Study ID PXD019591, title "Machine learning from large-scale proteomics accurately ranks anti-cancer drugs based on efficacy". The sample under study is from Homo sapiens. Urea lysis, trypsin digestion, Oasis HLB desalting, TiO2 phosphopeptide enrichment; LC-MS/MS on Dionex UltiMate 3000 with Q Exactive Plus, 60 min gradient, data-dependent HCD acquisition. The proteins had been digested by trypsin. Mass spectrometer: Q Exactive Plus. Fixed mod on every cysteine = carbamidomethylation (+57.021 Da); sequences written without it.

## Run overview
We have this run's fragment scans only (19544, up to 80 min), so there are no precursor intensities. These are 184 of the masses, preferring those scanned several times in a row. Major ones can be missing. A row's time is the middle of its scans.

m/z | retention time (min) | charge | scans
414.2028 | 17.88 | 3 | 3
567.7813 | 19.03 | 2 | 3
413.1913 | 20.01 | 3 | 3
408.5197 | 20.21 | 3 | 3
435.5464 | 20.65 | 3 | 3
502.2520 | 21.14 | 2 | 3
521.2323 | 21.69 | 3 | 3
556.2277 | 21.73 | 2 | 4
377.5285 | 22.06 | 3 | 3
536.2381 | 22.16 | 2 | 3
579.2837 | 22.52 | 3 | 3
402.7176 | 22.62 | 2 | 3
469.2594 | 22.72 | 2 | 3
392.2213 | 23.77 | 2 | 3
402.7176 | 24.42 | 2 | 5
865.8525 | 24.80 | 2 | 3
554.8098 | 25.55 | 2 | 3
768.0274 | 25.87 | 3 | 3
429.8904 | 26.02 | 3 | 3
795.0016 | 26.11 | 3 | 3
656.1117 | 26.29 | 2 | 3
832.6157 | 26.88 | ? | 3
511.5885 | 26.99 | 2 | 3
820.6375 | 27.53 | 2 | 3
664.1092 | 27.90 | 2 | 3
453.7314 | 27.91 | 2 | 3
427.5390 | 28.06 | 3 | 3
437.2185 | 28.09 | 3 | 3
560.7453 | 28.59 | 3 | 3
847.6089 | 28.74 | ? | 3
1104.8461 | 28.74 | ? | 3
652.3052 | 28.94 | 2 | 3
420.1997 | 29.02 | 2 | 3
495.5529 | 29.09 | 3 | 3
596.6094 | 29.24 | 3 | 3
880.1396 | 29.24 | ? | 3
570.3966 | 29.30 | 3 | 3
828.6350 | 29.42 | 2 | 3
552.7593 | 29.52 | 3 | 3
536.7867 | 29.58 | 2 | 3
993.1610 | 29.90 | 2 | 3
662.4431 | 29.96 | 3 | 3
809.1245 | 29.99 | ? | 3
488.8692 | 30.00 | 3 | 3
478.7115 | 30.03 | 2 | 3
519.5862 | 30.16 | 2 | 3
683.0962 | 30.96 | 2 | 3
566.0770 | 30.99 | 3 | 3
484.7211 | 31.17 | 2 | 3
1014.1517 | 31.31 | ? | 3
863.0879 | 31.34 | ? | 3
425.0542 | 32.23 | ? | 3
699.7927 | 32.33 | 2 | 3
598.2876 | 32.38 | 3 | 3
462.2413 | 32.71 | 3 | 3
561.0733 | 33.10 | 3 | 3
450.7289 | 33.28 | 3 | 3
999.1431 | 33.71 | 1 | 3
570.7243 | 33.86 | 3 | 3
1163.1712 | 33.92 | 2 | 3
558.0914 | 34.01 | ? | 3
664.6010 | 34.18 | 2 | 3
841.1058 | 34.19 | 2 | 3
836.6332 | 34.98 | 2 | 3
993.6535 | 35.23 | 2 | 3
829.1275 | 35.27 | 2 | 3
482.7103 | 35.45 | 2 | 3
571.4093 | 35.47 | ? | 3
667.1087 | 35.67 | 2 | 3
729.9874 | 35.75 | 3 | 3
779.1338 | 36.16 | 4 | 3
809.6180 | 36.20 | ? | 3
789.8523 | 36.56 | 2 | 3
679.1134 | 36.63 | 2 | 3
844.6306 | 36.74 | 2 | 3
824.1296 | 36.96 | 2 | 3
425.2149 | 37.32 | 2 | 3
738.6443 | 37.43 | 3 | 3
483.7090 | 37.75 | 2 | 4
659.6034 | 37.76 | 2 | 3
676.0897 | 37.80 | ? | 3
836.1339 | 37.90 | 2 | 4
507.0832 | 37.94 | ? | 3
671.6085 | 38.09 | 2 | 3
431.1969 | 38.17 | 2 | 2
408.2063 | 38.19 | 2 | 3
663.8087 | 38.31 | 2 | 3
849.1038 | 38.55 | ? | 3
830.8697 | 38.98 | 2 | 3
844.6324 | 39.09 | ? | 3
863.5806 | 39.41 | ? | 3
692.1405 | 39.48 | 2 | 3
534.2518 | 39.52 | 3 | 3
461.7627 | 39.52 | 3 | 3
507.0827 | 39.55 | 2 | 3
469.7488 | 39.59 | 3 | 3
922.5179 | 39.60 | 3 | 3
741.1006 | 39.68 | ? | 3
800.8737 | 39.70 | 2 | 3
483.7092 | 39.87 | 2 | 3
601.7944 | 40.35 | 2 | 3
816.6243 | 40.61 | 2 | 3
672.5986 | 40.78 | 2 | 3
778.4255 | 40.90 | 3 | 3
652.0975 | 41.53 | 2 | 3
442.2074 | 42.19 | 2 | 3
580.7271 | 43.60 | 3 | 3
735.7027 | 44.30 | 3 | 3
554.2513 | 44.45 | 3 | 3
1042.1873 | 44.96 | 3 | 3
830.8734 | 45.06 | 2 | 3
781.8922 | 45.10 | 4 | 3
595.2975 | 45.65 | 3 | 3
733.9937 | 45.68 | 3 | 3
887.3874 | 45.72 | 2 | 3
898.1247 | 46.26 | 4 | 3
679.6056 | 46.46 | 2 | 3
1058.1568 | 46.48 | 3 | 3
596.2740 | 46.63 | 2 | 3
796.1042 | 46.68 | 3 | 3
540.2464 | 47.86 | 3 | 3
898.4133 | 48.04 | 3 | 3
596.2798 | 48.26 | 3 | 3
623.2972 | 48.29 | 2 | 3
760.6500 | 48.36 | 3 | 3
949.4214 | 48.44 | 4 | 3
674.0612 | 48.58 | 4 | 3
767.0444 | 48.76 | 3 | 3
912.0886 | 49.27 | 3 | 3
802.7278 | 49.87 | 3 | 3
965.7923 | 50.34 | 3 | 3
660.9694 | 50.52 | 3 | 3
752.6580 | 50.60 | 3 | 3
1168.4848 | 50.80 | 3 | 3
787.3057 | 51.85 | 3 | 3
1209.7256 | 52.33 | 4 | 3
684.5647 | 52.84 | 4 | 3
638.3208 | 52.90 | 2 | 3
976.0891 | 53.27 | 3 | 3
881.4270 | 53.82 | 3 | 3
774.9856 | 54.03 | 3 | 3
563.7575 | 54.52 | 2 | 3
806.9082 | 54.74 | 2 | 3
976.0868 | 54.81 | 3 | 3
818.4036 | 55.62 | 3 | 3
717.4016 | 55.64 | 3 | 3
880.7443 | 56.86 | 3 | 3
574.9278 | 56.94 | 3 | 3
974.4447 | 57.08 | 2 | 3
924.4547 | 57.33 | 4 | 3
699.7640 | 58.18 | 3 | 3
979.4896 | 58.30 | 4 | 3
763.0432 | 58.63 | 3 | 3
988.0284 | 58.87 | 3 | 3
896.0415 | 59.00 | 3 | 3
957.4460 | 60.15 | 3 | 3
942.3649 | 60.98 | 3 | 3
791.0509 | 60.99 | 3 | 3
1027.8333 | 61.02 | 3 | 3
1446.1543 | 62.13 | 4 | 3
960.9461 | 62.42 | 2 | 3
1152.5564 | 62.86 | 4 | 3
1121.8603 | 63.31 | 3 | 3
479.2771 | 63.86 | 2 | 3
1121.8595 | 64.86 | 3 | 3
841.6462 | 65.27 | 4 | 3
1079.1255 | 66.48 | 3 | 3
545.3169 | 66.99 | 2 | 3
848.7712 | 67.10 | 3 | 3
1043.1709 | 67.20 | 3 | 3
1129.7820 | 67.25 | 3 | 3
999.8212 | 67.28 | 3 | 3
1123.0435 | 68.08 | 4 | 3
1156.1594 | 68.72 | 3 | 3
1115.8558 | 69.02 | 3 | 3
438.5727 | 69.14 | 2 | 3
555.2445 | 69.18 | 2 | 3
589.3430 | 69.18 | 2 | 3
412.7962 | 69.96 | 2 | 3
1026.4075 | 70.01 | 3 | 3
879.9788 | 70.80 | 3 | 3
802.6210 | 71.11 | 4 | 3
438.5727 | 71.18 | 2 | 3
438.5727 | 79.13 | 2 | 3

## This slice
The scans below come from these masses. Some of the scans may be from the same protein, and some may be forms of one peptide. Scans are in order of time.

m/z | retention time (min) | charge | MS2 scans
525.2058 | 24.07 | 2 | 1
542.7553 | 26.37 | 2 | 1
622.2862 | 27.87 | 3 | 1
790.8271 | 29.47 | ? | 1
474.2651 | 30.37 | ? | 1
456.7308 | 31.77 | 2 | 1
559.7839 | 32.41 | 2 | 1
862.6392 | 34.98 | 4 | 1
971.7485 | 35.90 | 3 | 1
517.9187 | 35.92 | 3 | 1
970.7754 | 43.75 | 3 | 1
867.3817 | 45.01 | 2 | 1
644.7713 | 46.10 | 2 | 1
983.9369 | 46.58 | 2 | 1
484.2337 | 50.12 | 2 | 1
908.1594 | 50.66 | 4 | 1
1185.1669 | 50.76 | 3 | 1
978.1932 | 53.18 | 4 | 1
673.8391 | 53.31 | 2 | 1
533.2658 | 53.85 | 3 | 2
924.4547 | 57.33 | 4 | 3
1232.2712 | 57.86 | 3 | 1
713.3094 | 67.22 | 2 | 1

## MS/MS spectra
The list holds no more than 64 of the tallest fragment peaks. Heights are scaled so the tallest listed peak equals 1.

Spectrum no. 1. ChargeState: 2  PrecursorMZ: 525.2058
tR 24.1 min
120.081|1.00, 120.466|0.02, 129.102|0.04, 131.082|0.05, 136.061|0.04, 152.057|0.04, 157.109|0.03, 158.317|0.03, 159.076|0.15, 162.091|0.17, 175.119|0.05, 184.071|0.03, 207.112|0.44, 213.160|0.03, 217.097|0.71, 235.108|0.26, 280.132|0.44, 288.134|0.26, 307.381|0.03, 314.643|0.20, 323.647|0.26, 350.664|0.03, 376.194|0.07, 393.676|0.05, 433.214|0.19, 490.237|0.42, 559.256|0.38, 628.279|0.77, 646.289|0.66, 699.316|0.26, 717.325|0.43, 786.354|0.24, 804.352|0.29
What each peak is:
y1	175.119
y4	376.194
y5	433.214
y6	490.237
b2	235.108
y1-H2O	157.109
y7-H3PO4	559.256
y7-H3PO4 2+	280.132
y8-H3PO4	646.289
y8-H3PO4 2+	323.647
y9-H3PO4	717.325
y10-H3PO4	804.352
b2-H2O	217.097
b3-H2O	288.134
a2	207.112
int SA-CO	131.082
int SA	159.076
imm(F)	120.081
First choice: FSASS[+79.9663]GGGGSR (confident, 98%)

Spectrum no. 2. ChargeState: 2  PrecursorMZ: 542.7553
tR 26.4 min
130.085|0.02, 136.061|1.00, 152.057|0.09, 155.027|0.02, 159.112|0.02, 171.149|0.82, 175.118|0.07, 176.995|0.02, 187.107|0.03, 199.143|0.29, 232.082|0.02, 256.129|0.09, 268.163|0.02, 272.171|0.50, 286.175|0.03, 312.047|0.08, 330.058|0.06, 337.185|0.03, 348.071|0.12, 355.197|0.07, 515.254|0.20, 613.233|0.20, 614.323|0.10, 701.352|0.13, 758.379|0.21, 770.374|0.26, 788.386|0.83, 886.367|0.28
What each peak is:
y1	175.118
y2	272.171
y5	613.233
y8	886.367
b2	199.143
b3	286.175
y5-H3PO4	515.254
y6-H3PO4	614.323
y7-H3PO4	701.352
y8-H3PO4	788.386
b3-H2O	268.163
b4-H2O	355.197
a2	171.149
int VS-CO	159.112
int VS	187.107
First choice: VVSSVSSS[+79.9663]PR (leaning, 80%) / VVSSVS[+79.9663]SSPR (doubtful, 10%) / VVSSVSS[+79.9663]SPR (doubtful, 5%)

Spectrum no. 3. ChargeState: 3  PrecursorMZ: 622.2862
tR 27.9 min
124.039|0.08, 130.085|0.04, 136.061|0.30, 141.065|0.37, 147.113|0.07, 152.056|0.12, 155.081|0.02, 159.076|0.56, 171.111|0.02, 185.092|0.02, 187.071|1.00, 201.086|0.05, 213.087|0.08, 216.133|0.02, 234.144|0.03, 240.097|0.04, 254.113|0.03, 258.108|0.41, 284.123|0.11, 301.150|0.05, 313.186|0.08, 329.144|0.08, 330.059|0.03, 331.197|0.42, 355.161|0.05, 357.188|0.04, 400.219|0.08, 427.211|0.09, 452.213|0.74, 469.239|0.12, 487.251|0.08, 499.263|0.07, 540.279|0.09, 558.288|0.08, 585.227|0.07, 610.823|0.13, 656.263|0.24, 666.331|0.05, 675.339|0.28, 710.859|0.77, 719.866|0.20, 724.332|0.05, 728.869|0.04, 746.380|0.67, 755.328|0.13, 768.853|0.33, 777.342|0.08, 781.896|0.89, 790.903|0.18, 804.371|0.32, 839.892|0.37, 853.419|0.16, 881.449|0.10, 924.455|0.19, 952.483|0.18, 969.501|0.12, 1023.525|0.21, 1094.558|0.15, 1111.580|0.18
What each peak is:
y1	147.113
y2	234.144
y3	331.197
y5	585.227
y6	656.263
y7	755.328
y15 2+	768.853
y16 2+	804.371
y17 2+	839.892
b2	187.071
b3	258.108
b4	329.144
y1-NH3	130.085
y2-H2O	216.133
y3-H2O	313.186
y4-H3PO4	400.219
y5-H3PO4	487.251
y6-H3PO4	558.288
y14-H2O 2+	724.332
y15-H3PO4 2+	719.866
y17-H3PO4 2+	790.903
b3-H2O	240.097
a2	159.076
a4	301.150
int PG	155.081
int AV	171.111
int PS	185.092
int EA	201.086
int PGE	284.123
int PGEA	355.161
int AER	357.188
First choice: GEAAAERPGEAAVASS[+79.9663]PSK (fairly confident, 90%) / GEAAAERPGEAAVAS[+79.9663]SPSK (doubtful, 5%)

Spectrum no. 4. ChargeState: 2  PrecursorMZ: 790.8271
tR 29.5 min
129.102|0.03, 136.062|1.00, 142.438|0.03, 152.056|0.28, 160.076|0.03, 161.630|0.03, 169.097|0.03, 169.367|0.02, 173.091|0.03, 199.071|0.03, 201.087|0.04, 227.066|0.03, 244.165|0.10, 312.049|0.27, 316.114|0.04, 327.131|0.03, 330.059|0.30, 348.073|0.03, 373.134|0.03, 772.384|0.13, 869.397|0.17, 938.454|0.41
What each peak is:
y2	244.165
y7	772.384
b2	201.087
b3	316.114
b4	373.134
y1-H2O	129.102
y9-H3PO4	938.454
a2	173.091
First choice: AEDGATPS[+79.9663]PSNETPK (fairly confident, 85%) / other (doubtful, 15%)

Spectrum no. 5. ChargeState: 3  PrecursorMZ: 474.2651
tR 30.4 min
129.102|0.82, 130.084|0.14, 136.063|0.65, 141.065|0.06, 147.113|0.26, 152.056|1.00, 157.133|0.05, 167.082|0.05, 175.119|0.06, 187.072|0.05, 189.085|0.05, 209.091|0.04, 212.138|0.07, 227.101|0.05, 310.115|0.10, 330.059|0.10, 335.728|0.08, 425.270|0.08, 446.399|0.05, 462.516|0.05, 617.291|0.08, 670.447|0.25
What each peak is:
y1	147.113
y6	670.447
y6 2+	335.728
b2	310.115
y1-H2O	129.102
b2-H3PO4	212.138
First choice: KT[+79.9663]PESKPTILVK (leaning, 80%) / KTPES[+79.9663]KPTILVK (doubtful, 5%)

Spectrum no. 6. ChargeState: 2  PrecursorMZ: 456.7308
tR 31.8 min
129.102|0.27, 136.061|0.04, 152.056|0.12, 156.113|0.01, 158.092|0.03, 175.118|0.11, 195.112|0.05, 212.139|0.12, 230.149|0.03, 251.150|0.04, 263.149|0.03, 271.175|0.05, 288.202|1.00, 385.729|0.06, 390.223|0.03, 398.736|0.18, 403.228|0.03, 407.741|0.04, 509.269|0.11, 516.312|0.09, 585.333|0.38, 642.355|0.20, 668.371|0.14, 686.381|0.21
What each peak is:
y1	175.118
y2	288.202
y3	403.228
y4	516.312
b2	230.149
y1-NH3	158.092
y2-NH3	271.175
y5-H3PO4	585.333
y6-H3PO4	686.381
b2-H2O	212.139
prec-H3PO4 2+	407.741
First choice: KTS[+79.9663]LDLR (confident, 98%)

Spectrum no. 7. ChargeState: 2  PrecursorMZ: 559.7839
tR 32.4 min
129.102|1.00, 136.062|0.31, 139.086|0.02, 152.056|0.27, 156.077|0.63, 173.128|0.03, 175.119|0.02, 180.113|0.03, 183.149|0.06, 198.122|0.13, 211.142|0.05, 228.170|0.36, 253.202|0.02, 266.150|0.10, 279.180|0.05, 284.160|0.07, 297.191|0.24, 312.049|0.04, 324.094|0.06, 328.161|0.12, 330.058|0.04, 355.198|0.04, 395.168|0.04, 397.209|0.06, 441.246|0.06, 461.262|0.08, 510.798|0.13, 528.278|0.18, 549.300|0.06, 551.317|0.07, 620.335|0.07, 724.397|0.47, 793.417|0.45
What each peak is:
y1	156.077
y3	328.161
y4	441.246
y5	528.278
y7	724.397
b2	228.170
b3	395.168
y8-H3PO4	793.417
y8-H3PO4 2+	397.209
y9-H3PO4 2+	461.262
b2-NH3	211.142
b3-H3PO4	297.191
prec-H3PO4 2+	510.798
int PVS-H2O	266.150
int PVS	284.160
First choice: VKS[+79.9663]PVSLTAH (confident, 99%)

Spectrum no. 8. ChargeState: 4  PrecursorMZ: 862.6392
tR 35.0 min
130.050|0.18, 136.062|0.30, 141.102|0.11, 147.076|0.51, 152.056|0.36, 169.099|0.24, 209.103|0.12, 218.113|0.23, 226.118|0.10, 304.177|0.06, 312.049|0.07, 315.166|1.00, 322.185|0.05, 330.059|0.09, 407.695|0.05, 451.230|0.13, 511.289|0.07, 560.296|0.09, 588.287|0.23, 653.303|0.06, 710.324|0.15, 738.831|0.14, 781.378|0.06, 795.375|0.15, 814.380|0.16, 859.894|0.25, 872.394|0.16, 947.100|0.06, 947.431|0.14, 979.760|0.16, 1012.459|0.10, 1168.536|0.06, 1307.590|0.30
What each peak is:
y1	147.076
y2	218.113
y3	315.166
y5	511.289
b2	209.103
b3	322.185
b4	451.230
b4 2+	226.118
b5	588.287
b7	814.380
b7 2+	407.695
b11	1168.536
b12 2+	653.303
b13 2+	710.324
b14 2+	738.831
b15 2+	795.375
b16 2+	859.894
b27 3+	979.760
y1-NH3	130.050
b3-H2O	304.177
b25-H3PO4 2+	1307.590
a5	560.296
int PA-CO	141.102
int PA	169.099
First choice: HALEHPEPGAEHNGLEGPNDSGRET[+79.9663]PQPVPAQ (leaning, 70%) / HALEHPEPGAEHNGLEGPNDS[+79.9663]GRETPQPVPAQ (doubtful, 25%)

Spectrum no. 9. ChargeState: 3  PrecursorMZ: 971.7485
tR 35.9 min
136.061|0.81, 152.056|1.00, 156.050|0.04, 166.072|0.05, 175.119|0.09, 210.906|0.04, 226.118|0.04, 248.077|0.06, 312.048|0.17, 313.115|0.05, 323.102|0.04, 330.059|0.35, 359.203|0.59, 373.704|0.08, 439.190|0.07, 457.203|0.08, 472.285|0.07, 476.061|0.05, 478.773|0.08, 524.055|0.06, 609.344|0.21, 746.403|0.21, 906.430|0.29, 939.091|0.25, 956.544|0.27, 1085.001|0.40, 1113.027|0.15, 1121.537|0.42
What each peak is:
y1	175.119
y3	359.203
y4	472.285
y5	609.344
y6	746.403
y6 2+	373.704
y8	956.544
y8 2+	478.773
y19-H3PO4 2+	1085.001
b6-H2O	457.203
prec-H3PO4 3+	939.091
First choice: SGSGSVGN[+0.9840]GSSRY[+79.9663]S[+79.9663]PSQNSPIHHIPSR (leaning, 65%) / SGSGSVGNGSSRYS[+79.9663]PSQNS[+79.9663]PIHHIPSR as its M+1 isotope (doubtful, 5%) / other (doubtful, 30%)

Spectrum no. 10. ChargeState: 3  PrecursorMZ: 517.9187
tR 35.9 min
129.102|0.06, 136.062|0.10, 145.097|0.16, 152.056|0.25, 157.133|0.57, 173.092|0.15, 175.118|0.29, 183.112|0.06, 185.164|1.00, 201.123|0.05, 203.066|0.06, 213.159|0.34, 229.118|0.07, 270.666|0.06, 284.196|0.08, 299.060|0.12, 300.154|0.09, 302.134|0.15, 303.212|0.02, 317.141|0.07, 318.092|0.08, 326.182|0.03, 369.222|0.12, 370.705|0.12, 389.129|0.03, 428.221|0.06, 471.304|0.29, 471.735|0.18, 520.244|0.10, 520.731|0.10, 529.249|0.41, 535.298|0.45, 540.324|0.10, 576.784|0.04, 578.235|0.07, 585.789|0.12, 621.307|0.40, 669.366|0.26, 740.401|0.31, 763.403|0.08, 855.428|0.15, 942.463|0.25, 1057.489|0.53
What each peak is:
y1	175.118
y2	303.212
y4	471.304
y10 2+	578.235
b2	213.159
b3	284.196
y5-H3PO4	540.324
y5-H3PO4 2+	270.666
y6-H3PO4	669.366
y7-H3PO4	740.401
y7-H3PO4 2+	370.705
y8-H3PO4	855.428
y8-H3PO4 2+	428.221
y9-H3PO4	942.463
y9-H3PO4 2+	471.735
y10-H3PO4	1057.489
y10-H3PO4 2+	529.249
y11-H3PO4 2+	585.789
y12-H3PO4 2+	621.307
a2	185.164
int ID-CO	201.123
int DS	203.066
int ID	229.118
int AID	300.154
int DSD	318.092
int DSDA	389.129
First choice: VIAIDSDAES[+79.9663]PAKR (confident, 99%)

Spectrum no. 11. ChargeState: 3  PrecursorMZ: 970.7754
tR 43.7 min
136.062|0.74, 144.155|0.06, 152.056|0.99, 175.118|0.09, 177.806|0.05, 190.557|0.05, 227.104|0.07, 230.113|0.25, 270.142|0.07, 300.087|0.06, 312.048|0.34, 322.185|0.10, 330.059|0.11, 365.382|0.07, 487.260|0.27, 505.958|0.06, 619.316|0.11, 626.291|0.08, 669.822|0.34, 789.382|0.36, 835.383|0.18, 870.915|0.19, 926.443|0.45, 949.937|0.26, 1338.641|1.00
What each peak is:
y1	175.118
y4	487.260
y8	789.382
y9	926.443
y13	1338.641
y13 2+	669.822
y16 2+	835.383
y17 2+	870.915
y19 2+	949.937
b2	230.113
int EP	227.104
First choice: TQSGSSLS[+79.9663]LASAATTEPESVHSGGTPSQR (doubtful, 25%) / TQSGSS[+79.9663]LSLASAATTEPESVHSGGTPSQR (doubtful, 20%) / TQS[+79.9663]GSSLSLASAATTEPESVHSGGTPSQR (doubtful, 20%) / TQSGS[+79.9663]SLSLASAATTEPESVHSGGTPSQR (doubtful, 20%)

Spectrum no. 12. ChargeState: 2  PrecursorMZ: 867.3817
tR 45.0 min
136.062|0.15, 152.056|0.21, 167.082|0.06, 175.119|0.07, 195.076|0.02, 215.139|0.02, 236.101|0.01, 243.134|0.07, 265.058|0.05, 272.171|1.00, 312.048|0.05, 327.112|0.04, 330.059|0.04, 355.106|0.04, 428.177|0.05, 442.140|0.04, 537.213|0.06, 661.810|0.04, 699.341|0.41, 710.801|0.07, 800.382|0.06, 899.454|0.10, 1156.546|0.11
What each peak is:
y1	175.119
y2	272.171
y6	699.341
y8	899.454
y10	1156.546
y12 2+	710.801
b2	243.134
y12-H3PO4 2+	661.810
a2	215.139
int PS[+79.9663]	265.058
int PQSD	428.177
First choice: LEAPS[+79.9663]PCSLPQSDPR (confident, 99%)

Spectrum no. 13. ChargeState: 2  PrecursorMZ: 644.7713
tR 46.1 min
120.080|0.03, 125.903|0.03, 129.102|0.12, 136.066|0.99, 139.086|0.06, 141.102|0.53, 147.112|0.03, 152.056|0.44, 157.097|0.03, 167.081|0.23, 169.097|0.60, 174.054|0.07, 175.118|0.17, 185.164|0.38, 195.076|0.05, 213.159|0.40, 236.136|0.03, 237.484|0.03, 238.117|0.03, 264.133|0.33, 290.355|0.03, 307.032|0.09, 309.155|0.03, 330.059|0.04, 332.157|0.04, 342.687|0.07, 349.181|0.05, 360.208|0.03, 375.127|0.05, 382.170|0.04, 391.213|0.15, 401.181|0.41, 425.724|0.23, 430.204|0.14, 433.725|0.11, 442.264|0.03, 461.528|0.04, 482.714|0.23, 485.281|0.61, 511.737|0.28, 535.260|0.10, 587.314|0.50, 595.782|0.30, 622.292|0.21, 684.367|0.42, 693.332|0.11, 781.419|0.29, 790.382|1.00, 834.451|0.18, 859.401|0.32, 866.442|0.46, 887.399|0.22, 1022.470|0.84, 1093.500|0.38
What each peak is:
y1	175.118
y3	349.181
y4	535.260
y5	622.292
y6	693.332
y7	790.382
b2	169.097
b3	332.157
y8-H3PO4	859.401
y8-H3PO4 2+	430.204
y9-H3PO4	1022.470
y9-H3PO4 2+	511.737
y10-H3PO4	1093.500
b4-H3PO4	401.181
a2	141.102
prec-H3PO4 2+	595.782
First choice: PAYS[+79.9663]PASWSSR (confident, 99%)

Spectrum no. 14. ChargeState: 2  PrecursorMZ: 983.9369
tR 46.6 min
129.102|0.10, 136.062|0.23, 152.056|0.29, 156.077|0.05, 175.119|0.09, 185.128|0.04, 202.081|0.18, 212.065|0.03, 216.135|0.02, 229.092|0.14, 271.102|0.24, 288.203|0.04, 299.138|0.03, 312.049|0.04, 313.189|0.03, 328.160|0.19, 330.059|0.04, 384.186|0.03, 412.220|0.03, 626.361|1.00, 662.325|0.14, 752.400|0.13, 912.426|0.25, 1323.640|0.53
What each peak is:
y1	175.119
y2	288.203
y6	626.361
b2	202.081
y8-H3PO4	752.400
y9-H3PO4	912.426
y13-H3PO4	1323.640
y13-H3PO4 2+	662.325
b3-H2O	271.102
b4-H2O	384.186
int PSNL	412.220
First choice: NSSLGSPSNLCGS[+79.9663]PPGSIR (fairly confident, 90%)

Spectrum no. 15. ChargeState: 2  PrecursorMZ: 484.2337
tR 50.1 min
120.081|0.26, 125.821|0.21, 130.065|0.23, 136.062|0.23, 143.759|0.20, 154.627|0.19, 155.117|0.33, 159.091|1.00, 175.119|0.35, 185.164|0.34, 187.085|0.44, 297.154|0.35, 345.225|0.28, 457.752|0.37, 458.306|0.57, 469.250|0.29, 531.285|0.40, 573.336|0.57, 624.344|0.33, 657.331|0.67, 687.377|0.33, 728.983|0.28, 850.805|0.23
What each peak is:
y1	175.119
y3	345.225
y4	458.306
y5	573.336
y6	687.377
b3-H3PO4	297.154
First choice: S[+79.9663]LNDLGLR (confident, 99%)

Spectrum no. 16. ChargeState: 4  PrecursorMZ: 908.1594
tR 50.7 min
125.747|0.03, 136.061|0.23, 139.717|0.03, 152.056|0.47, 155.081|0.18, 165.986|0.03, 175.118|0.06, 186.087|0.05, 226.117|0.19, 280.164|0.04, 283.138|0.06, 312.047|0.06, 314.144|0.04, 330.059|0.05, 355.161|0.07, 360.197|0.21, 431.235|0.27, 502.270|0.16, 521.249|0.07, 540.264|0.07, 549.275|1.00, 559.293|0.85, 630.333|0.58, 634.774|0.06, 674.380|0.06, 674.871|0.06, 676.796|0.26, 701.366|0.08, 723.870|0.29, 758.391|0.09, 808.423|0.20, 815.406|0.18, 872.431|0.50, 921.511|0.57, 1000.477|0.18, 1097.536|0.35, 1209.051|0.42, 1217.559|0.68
What each peak is: none made
First choice: unidentified

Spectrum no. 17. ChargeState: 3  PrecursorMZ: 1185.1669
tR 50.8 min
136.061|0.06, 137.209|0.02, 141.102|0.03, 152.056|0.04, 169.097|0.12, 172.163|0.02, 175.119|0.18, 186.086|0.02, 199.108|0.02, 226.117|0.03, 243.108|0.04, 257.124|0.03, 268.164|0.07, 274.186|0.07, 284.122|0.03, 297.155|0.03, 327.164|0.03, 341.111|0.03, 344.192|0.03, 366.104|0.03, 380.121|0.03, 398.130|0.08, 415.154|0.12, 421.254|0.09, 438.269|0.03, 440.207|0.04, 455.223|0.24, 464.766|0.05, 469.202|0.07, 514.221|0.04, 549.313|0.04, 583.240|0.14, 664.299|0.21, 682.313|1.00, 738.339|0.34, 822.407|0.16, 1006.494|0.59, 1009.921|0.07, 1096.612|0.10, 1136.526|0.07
What each peak is:
y1	175.119
y2	274.186
y3	421.254
y4	549.313
y7	822.407
y8 2+	455.223
y9	1006.494
b3	243.108
b5	415.154
b7	583.240
b8	682.313
b12	1136.526
b5-NH3	398.130
b8-H2O	664.299
int PA-CO	141.102
int PA	169.097
int GQ	186.086
int PT	199.108
int QP	226.117
int QQ	257.124
int PAV	268.164
int DPA	284.122
int QPA	297.155
int PTQ	327.164
int PST[+79.9663]	366.104
First choice: GGQGDPAVPTQQPADPST[+79.9663]PEQQNS[+79.9663]PSGSEQFVR (tentative, 55%) / GGQGDPAVPTQQPADPS[+79.9663]TPEQQNS[+79.9663]PSGSEQFVR (doubtful, 30%) / other (doubtful, 15%)

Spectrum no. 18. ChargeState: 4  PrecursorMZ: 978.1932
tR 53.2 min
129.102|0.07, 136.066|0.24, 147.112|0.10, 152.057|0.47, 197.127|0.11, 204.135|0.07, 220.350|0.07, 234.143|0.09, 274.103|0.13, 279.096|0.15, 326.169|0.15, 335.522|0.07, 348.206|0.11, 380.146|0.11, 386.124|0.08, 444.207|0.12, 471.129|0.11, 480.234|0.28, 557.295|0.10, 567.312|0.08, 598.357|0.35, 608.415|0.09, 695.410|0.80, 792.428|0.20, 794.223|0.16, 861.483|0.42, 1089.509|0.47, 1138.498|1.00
What each peak is:
y1	147.112
y2	234.143
y6	598.357
y7	695.410
y7 2+	348.206
y9 2+	480.234
b2	279.096
b3	380.146
y1-H2O	129.102
y9-H3PO4	861.483
int PID	326.169
First choice: YDTPIDKPSDSLSIGN[+0.9840]GDNSQQISNSDTPS[+79.9663]PPPGLSK (tentative, 40%) / YDTPIDKPSDSLSIGNGDN[+0.9840]SQQISNSDTPS[+79.9663]PPPGLSK (doubtful, 5%) / YDTPIDKPSDSLSIGNGDNSQQISN[+0.9840]SDTPS[+79.9663]PPPGLSK (doubtful, 5%) / other (tentative, 50%)

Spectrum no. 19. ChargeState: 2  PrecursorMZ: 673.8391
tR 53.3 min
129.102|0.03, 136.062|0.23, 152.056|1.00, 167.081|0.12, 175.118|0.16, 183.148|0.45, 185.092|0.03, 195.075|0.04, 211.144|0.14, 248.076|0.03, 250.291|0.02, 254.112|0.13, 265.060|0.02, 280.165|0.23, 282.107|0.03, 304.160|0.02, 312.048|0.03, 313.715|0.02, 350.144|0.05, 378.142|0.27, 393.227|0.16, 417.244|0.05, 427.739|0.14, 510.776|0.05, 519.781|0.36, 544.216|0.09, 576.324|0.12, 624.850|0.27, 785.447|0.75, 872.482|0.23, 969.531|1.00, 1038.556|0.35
What each peak is:
y1	175.118
y2	304.160
y3	417.244
y7	785.447
y7 2+	393.227
y8	872.482
y9	969.531
b2	211.144
b3	378.142
y8-H2O 2+	427.739
y10-H3PO4	1038.556
y10-H3PO4 2+	519.781
y11-H3PO4 2+	576.324
b3-H3PO4	280.165
b5-H2O	544.216
a2	183.148
a3	350.144
prec-H3PO4 2+	624.850
int PS-H2O	167.081
int PS	185.092
First choice: PIS[+79.9663]PSPSAILER (confident, 99%)

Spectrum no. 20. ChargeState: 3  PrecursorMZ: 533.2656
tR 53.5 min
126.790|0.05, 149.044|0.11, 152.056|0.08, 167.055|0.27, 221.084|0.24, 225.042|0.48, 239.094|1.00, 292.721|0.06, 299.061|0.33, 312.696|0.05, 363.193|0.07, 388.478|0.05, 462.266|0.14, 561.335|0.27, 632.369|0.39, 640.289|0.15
What each peak is:
y3	363.193
y4	462.266
y5	561.335
y6	632.369
First choice: S[+79.9663]STVTEAPIAVVTSR (doubtful, 30%) / SS[+79.9663]TVTEAPIAVVTSR (doubtful, 25%) / SSTVT[+79.9663]EAPIAVVTSR (doubtful, 15%) / SST[+79.9663]VTEAPIAVVTSR (doubtful, 15%)

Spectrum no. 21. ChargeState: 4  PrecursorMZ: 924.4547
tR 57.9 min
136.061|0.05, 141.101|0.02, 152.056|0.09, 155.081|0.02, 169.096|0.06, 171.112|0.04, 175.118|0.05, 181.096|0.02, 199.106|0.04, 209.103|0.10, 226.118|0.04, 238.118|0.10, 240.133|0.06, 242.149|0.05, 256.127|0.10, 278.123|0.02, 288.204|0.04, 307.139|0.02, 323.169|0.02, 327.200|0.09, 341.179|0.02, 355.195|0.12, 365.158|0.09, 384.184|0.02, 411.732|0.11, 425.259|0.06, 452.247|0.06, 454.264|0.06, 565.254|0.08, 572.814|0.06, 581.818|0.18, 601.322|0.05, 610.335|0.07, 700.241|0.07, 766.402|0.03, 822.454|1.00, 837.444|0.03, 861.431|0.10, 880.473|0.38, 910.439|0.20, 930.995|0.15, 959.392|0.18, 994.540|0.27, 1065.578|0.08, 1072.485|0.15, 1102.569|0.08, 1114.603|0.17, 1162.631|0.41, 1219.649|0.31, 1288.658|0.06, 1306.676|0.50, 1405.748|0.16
What each peak is:
y1	175.118
y2	288.204
y3	425.259
y7	822.454
y7 2+	411.732
y9	994.540
y10	1065.578
y11	1162.631
y11 2+	581.818
y12	1219.649
y12 2+	610.335
y13	1306.676
y14	1405.748
y18 2+	880.473
y19 2+	930.995
b2	209.103
b9	959.392
b10	1072.485
b11 2+	565.254
y11-H2O 2+	572.814
y13-H2O	1288.658
b3-H2O	278.123
b4-H3PO4	365.158
b7-H2O	700.241
b12-H3PO4	1102.569
b13-H3PO4 2+	601.322
int PA-CO	141.101
int PG	155.081
int PA	169.096
int LG	171.112
int TP-H2O	181.096
int TP	199.106
int GPA	226.118
int PAS-H2O	238.118
int PAA	240.133
int LQ	242.149
int PAS	256.127
int VSGP	341.179
int PTGV	355.195
int PTGVV	454.264
First choice: AHSS[+79.9663]PASLQLGAVS[+79.9663]PGTLTPTGVVSGPAATPTAQHLR (doubtful, 30%) / AHSS[+79.9663]PASLQLGAVSPGT[+79.9663]LTPTGVVSGPAATPTAQHLR (doubtful, 30%) / AHS[+79.9663]SPASLQLGAVS[+79.9663]PGTLTPTGVVSGPAATPTAQHLR (doubtful, 15%) / AHS[+79.9663]SPASLQLGAVSPGT[+79.9663]LTPTGVVSGPAATPTAQHLR (doubtful, 10%) / other (doubtful, 15%)

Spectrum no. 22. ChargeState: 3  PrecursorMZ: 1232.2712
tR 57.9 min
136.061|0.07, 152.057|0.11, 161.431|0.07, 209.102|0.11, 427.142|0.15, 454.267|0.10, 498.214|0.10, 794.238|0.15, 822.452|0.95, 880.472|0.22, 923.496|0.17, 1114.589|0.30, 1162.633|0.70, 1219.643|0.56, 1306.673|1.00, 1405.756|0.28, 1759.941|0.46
What each peak is:
y7	822.452
y8	923.496
y11	1162.633
y12	1219.643
y13	1306.673
y14	1405.756
y18	1759.941
y18 2+	880.472
b2	209.102
int PTGVV	454.267
First choice: AHSS[+79.9663]PASLQLGAVSPGTLT[+79.9663]PTGVVSGPAATPTAQHLR (doubtful, 15%) / AHSS[+79.9663]PASLQLGAVS[+79.9663]PGTLTPTGVVSGPAATPTAQHLR (doubtful, 10%) / AHSSPASLQLGAVS[+79.9663]PGTLT[+79.9663]PTGVVSGPAATPTAQHLR (doubtful, 5%) / other (leaning, 70%)

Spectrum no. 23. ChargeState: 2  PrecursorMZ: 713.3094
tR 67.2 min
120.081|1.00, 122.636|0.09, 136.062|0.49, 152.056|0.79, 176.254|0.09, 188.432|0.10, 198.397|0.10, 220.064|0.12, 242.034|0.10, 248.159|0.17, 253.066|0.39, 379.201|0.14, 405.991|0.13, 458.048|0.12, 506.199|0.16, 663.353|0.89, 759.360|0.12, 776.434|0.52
What each peak is:
y2	248.159
y3	379.201
y6	663.353
y7	776.434
imm(F)	120.081
First choice: GDFS[+79.9663]YIGNLMTK (leaning, 75%) / GDFSY[+79.9663]IGNLMTK (doubtful, 15%)

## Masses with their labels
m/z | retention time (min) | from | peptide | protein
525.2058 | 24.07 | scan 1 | FSASS[+79.9663]GGGGSR | EIF4G2
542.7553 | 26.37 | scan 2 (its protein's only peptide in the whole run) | VVSSVSSS[+79.9663]PR (site uncertain) | KDM5A (rests on one peptide)
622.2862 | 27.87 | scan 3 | GEAAAERPGEAAVASS[+79.9663]PSK (site uncertain) | MARCKS
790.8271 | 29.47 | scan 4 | AEDGATPS[+79.9663]PSNETPK | MARCKS
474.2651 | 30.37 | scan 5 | KT[+79.9663]PESKPTILVK (site uncertain) | RRP15
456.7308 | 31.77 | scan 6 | KTS[+79.9663]LDLR | ANKRD2
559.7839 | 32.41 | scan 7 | VKS[+79.9663]PVSLTAH | RBL1
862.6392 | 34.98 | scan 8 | HALEHPEPGAEHNGLEGPNDSGRET[+79.9663]PQPVPAQ (site uncertain) | ANKRD2
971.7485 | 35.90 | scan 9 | SGSGSVGN[+0.9840]GSSRY[+79.9663]S[+79.9663]PSQNSPIHHIPSR (uncertain) | BCLAF1, if the peptide is right
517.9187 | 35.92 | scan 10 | VIAIDSDAES[+79.9663]PAKR | RBL1
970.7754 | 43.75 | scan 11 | TQSGSSLS[+79.9663]LASAATTEPESVHSGGTPSQR (site uncertain) | CAMSAP1
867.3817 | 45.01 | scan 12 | LEAPS[+79.9663]PCSLPQSDPR | SOX15
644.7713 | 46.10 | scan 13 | PAYS[+79.9663]PASWSSR | PKP3
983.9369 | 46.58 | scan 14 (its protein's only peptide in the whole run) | NSSLGSPSNLCGS[+79.9663]PPGSIR | UNK (rests on one peptide)
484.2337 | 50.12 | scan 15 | S[+79.9663]LNDLGLR | COBLL1
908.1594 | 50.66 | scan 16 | not assigned | -
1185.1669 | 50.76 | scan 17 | GGQGDPAVPTQQPADPST[+79.9663]PEQQNS[+79.9663]PSGSEQFVR (site uncertain) | ZNF185
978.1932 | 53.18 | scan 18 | YDTPIDKPSDSLSIGN[+0.9840]GDNSQQISNSDTPS[+79.9663]PPPGLSK (only a guess) | CNOT4, if the peptide is right
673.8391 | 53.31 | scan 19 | PIS[+79.9663]PSPSAILER | KIAA1217
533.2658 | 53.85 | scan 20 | S[+79.9663]STVTEAPIAVVTSR (site uncertain) | NEK9
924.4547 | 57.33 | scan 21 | AHSS[+79.9663]PASLQLGAVS[+79.9663]PGTLTPTGVVSGPAATPTAQHLR (site uncertain) | YAP1
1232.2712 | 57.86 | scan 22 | AHSS[+79.9663]PASLQLGAVSPGTLT[+79.9663]PTGVVSGPAATPTAQHLR (only a guess) | YAP1, if the peptide is right
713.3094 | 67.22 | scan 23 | GDFS[+79.9663]YIGNLMTK (site uncertain) | NCAPG

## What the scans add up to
- Scans 3 and 4: 2 peptides of Myristoylated alanine-rich C-kinase substrate (MARCKS, P29966). These scans cover residues 12-30 and 138-152 of its 332 residues.
- Scans 6 and 8: 2 peptides of Ankyrin repeat domain-containing protein 2 (ANKRD2, Q9GZV1). These scans cover residues 97-103 and 329-360 of its 360 residues.
- Scans 7 and 10: 2 peptides of Retinoblastoma-like protein 1 (RBL1, P28749). These scans cover residues 747-756 and 1032-1045 of its 1068 residues.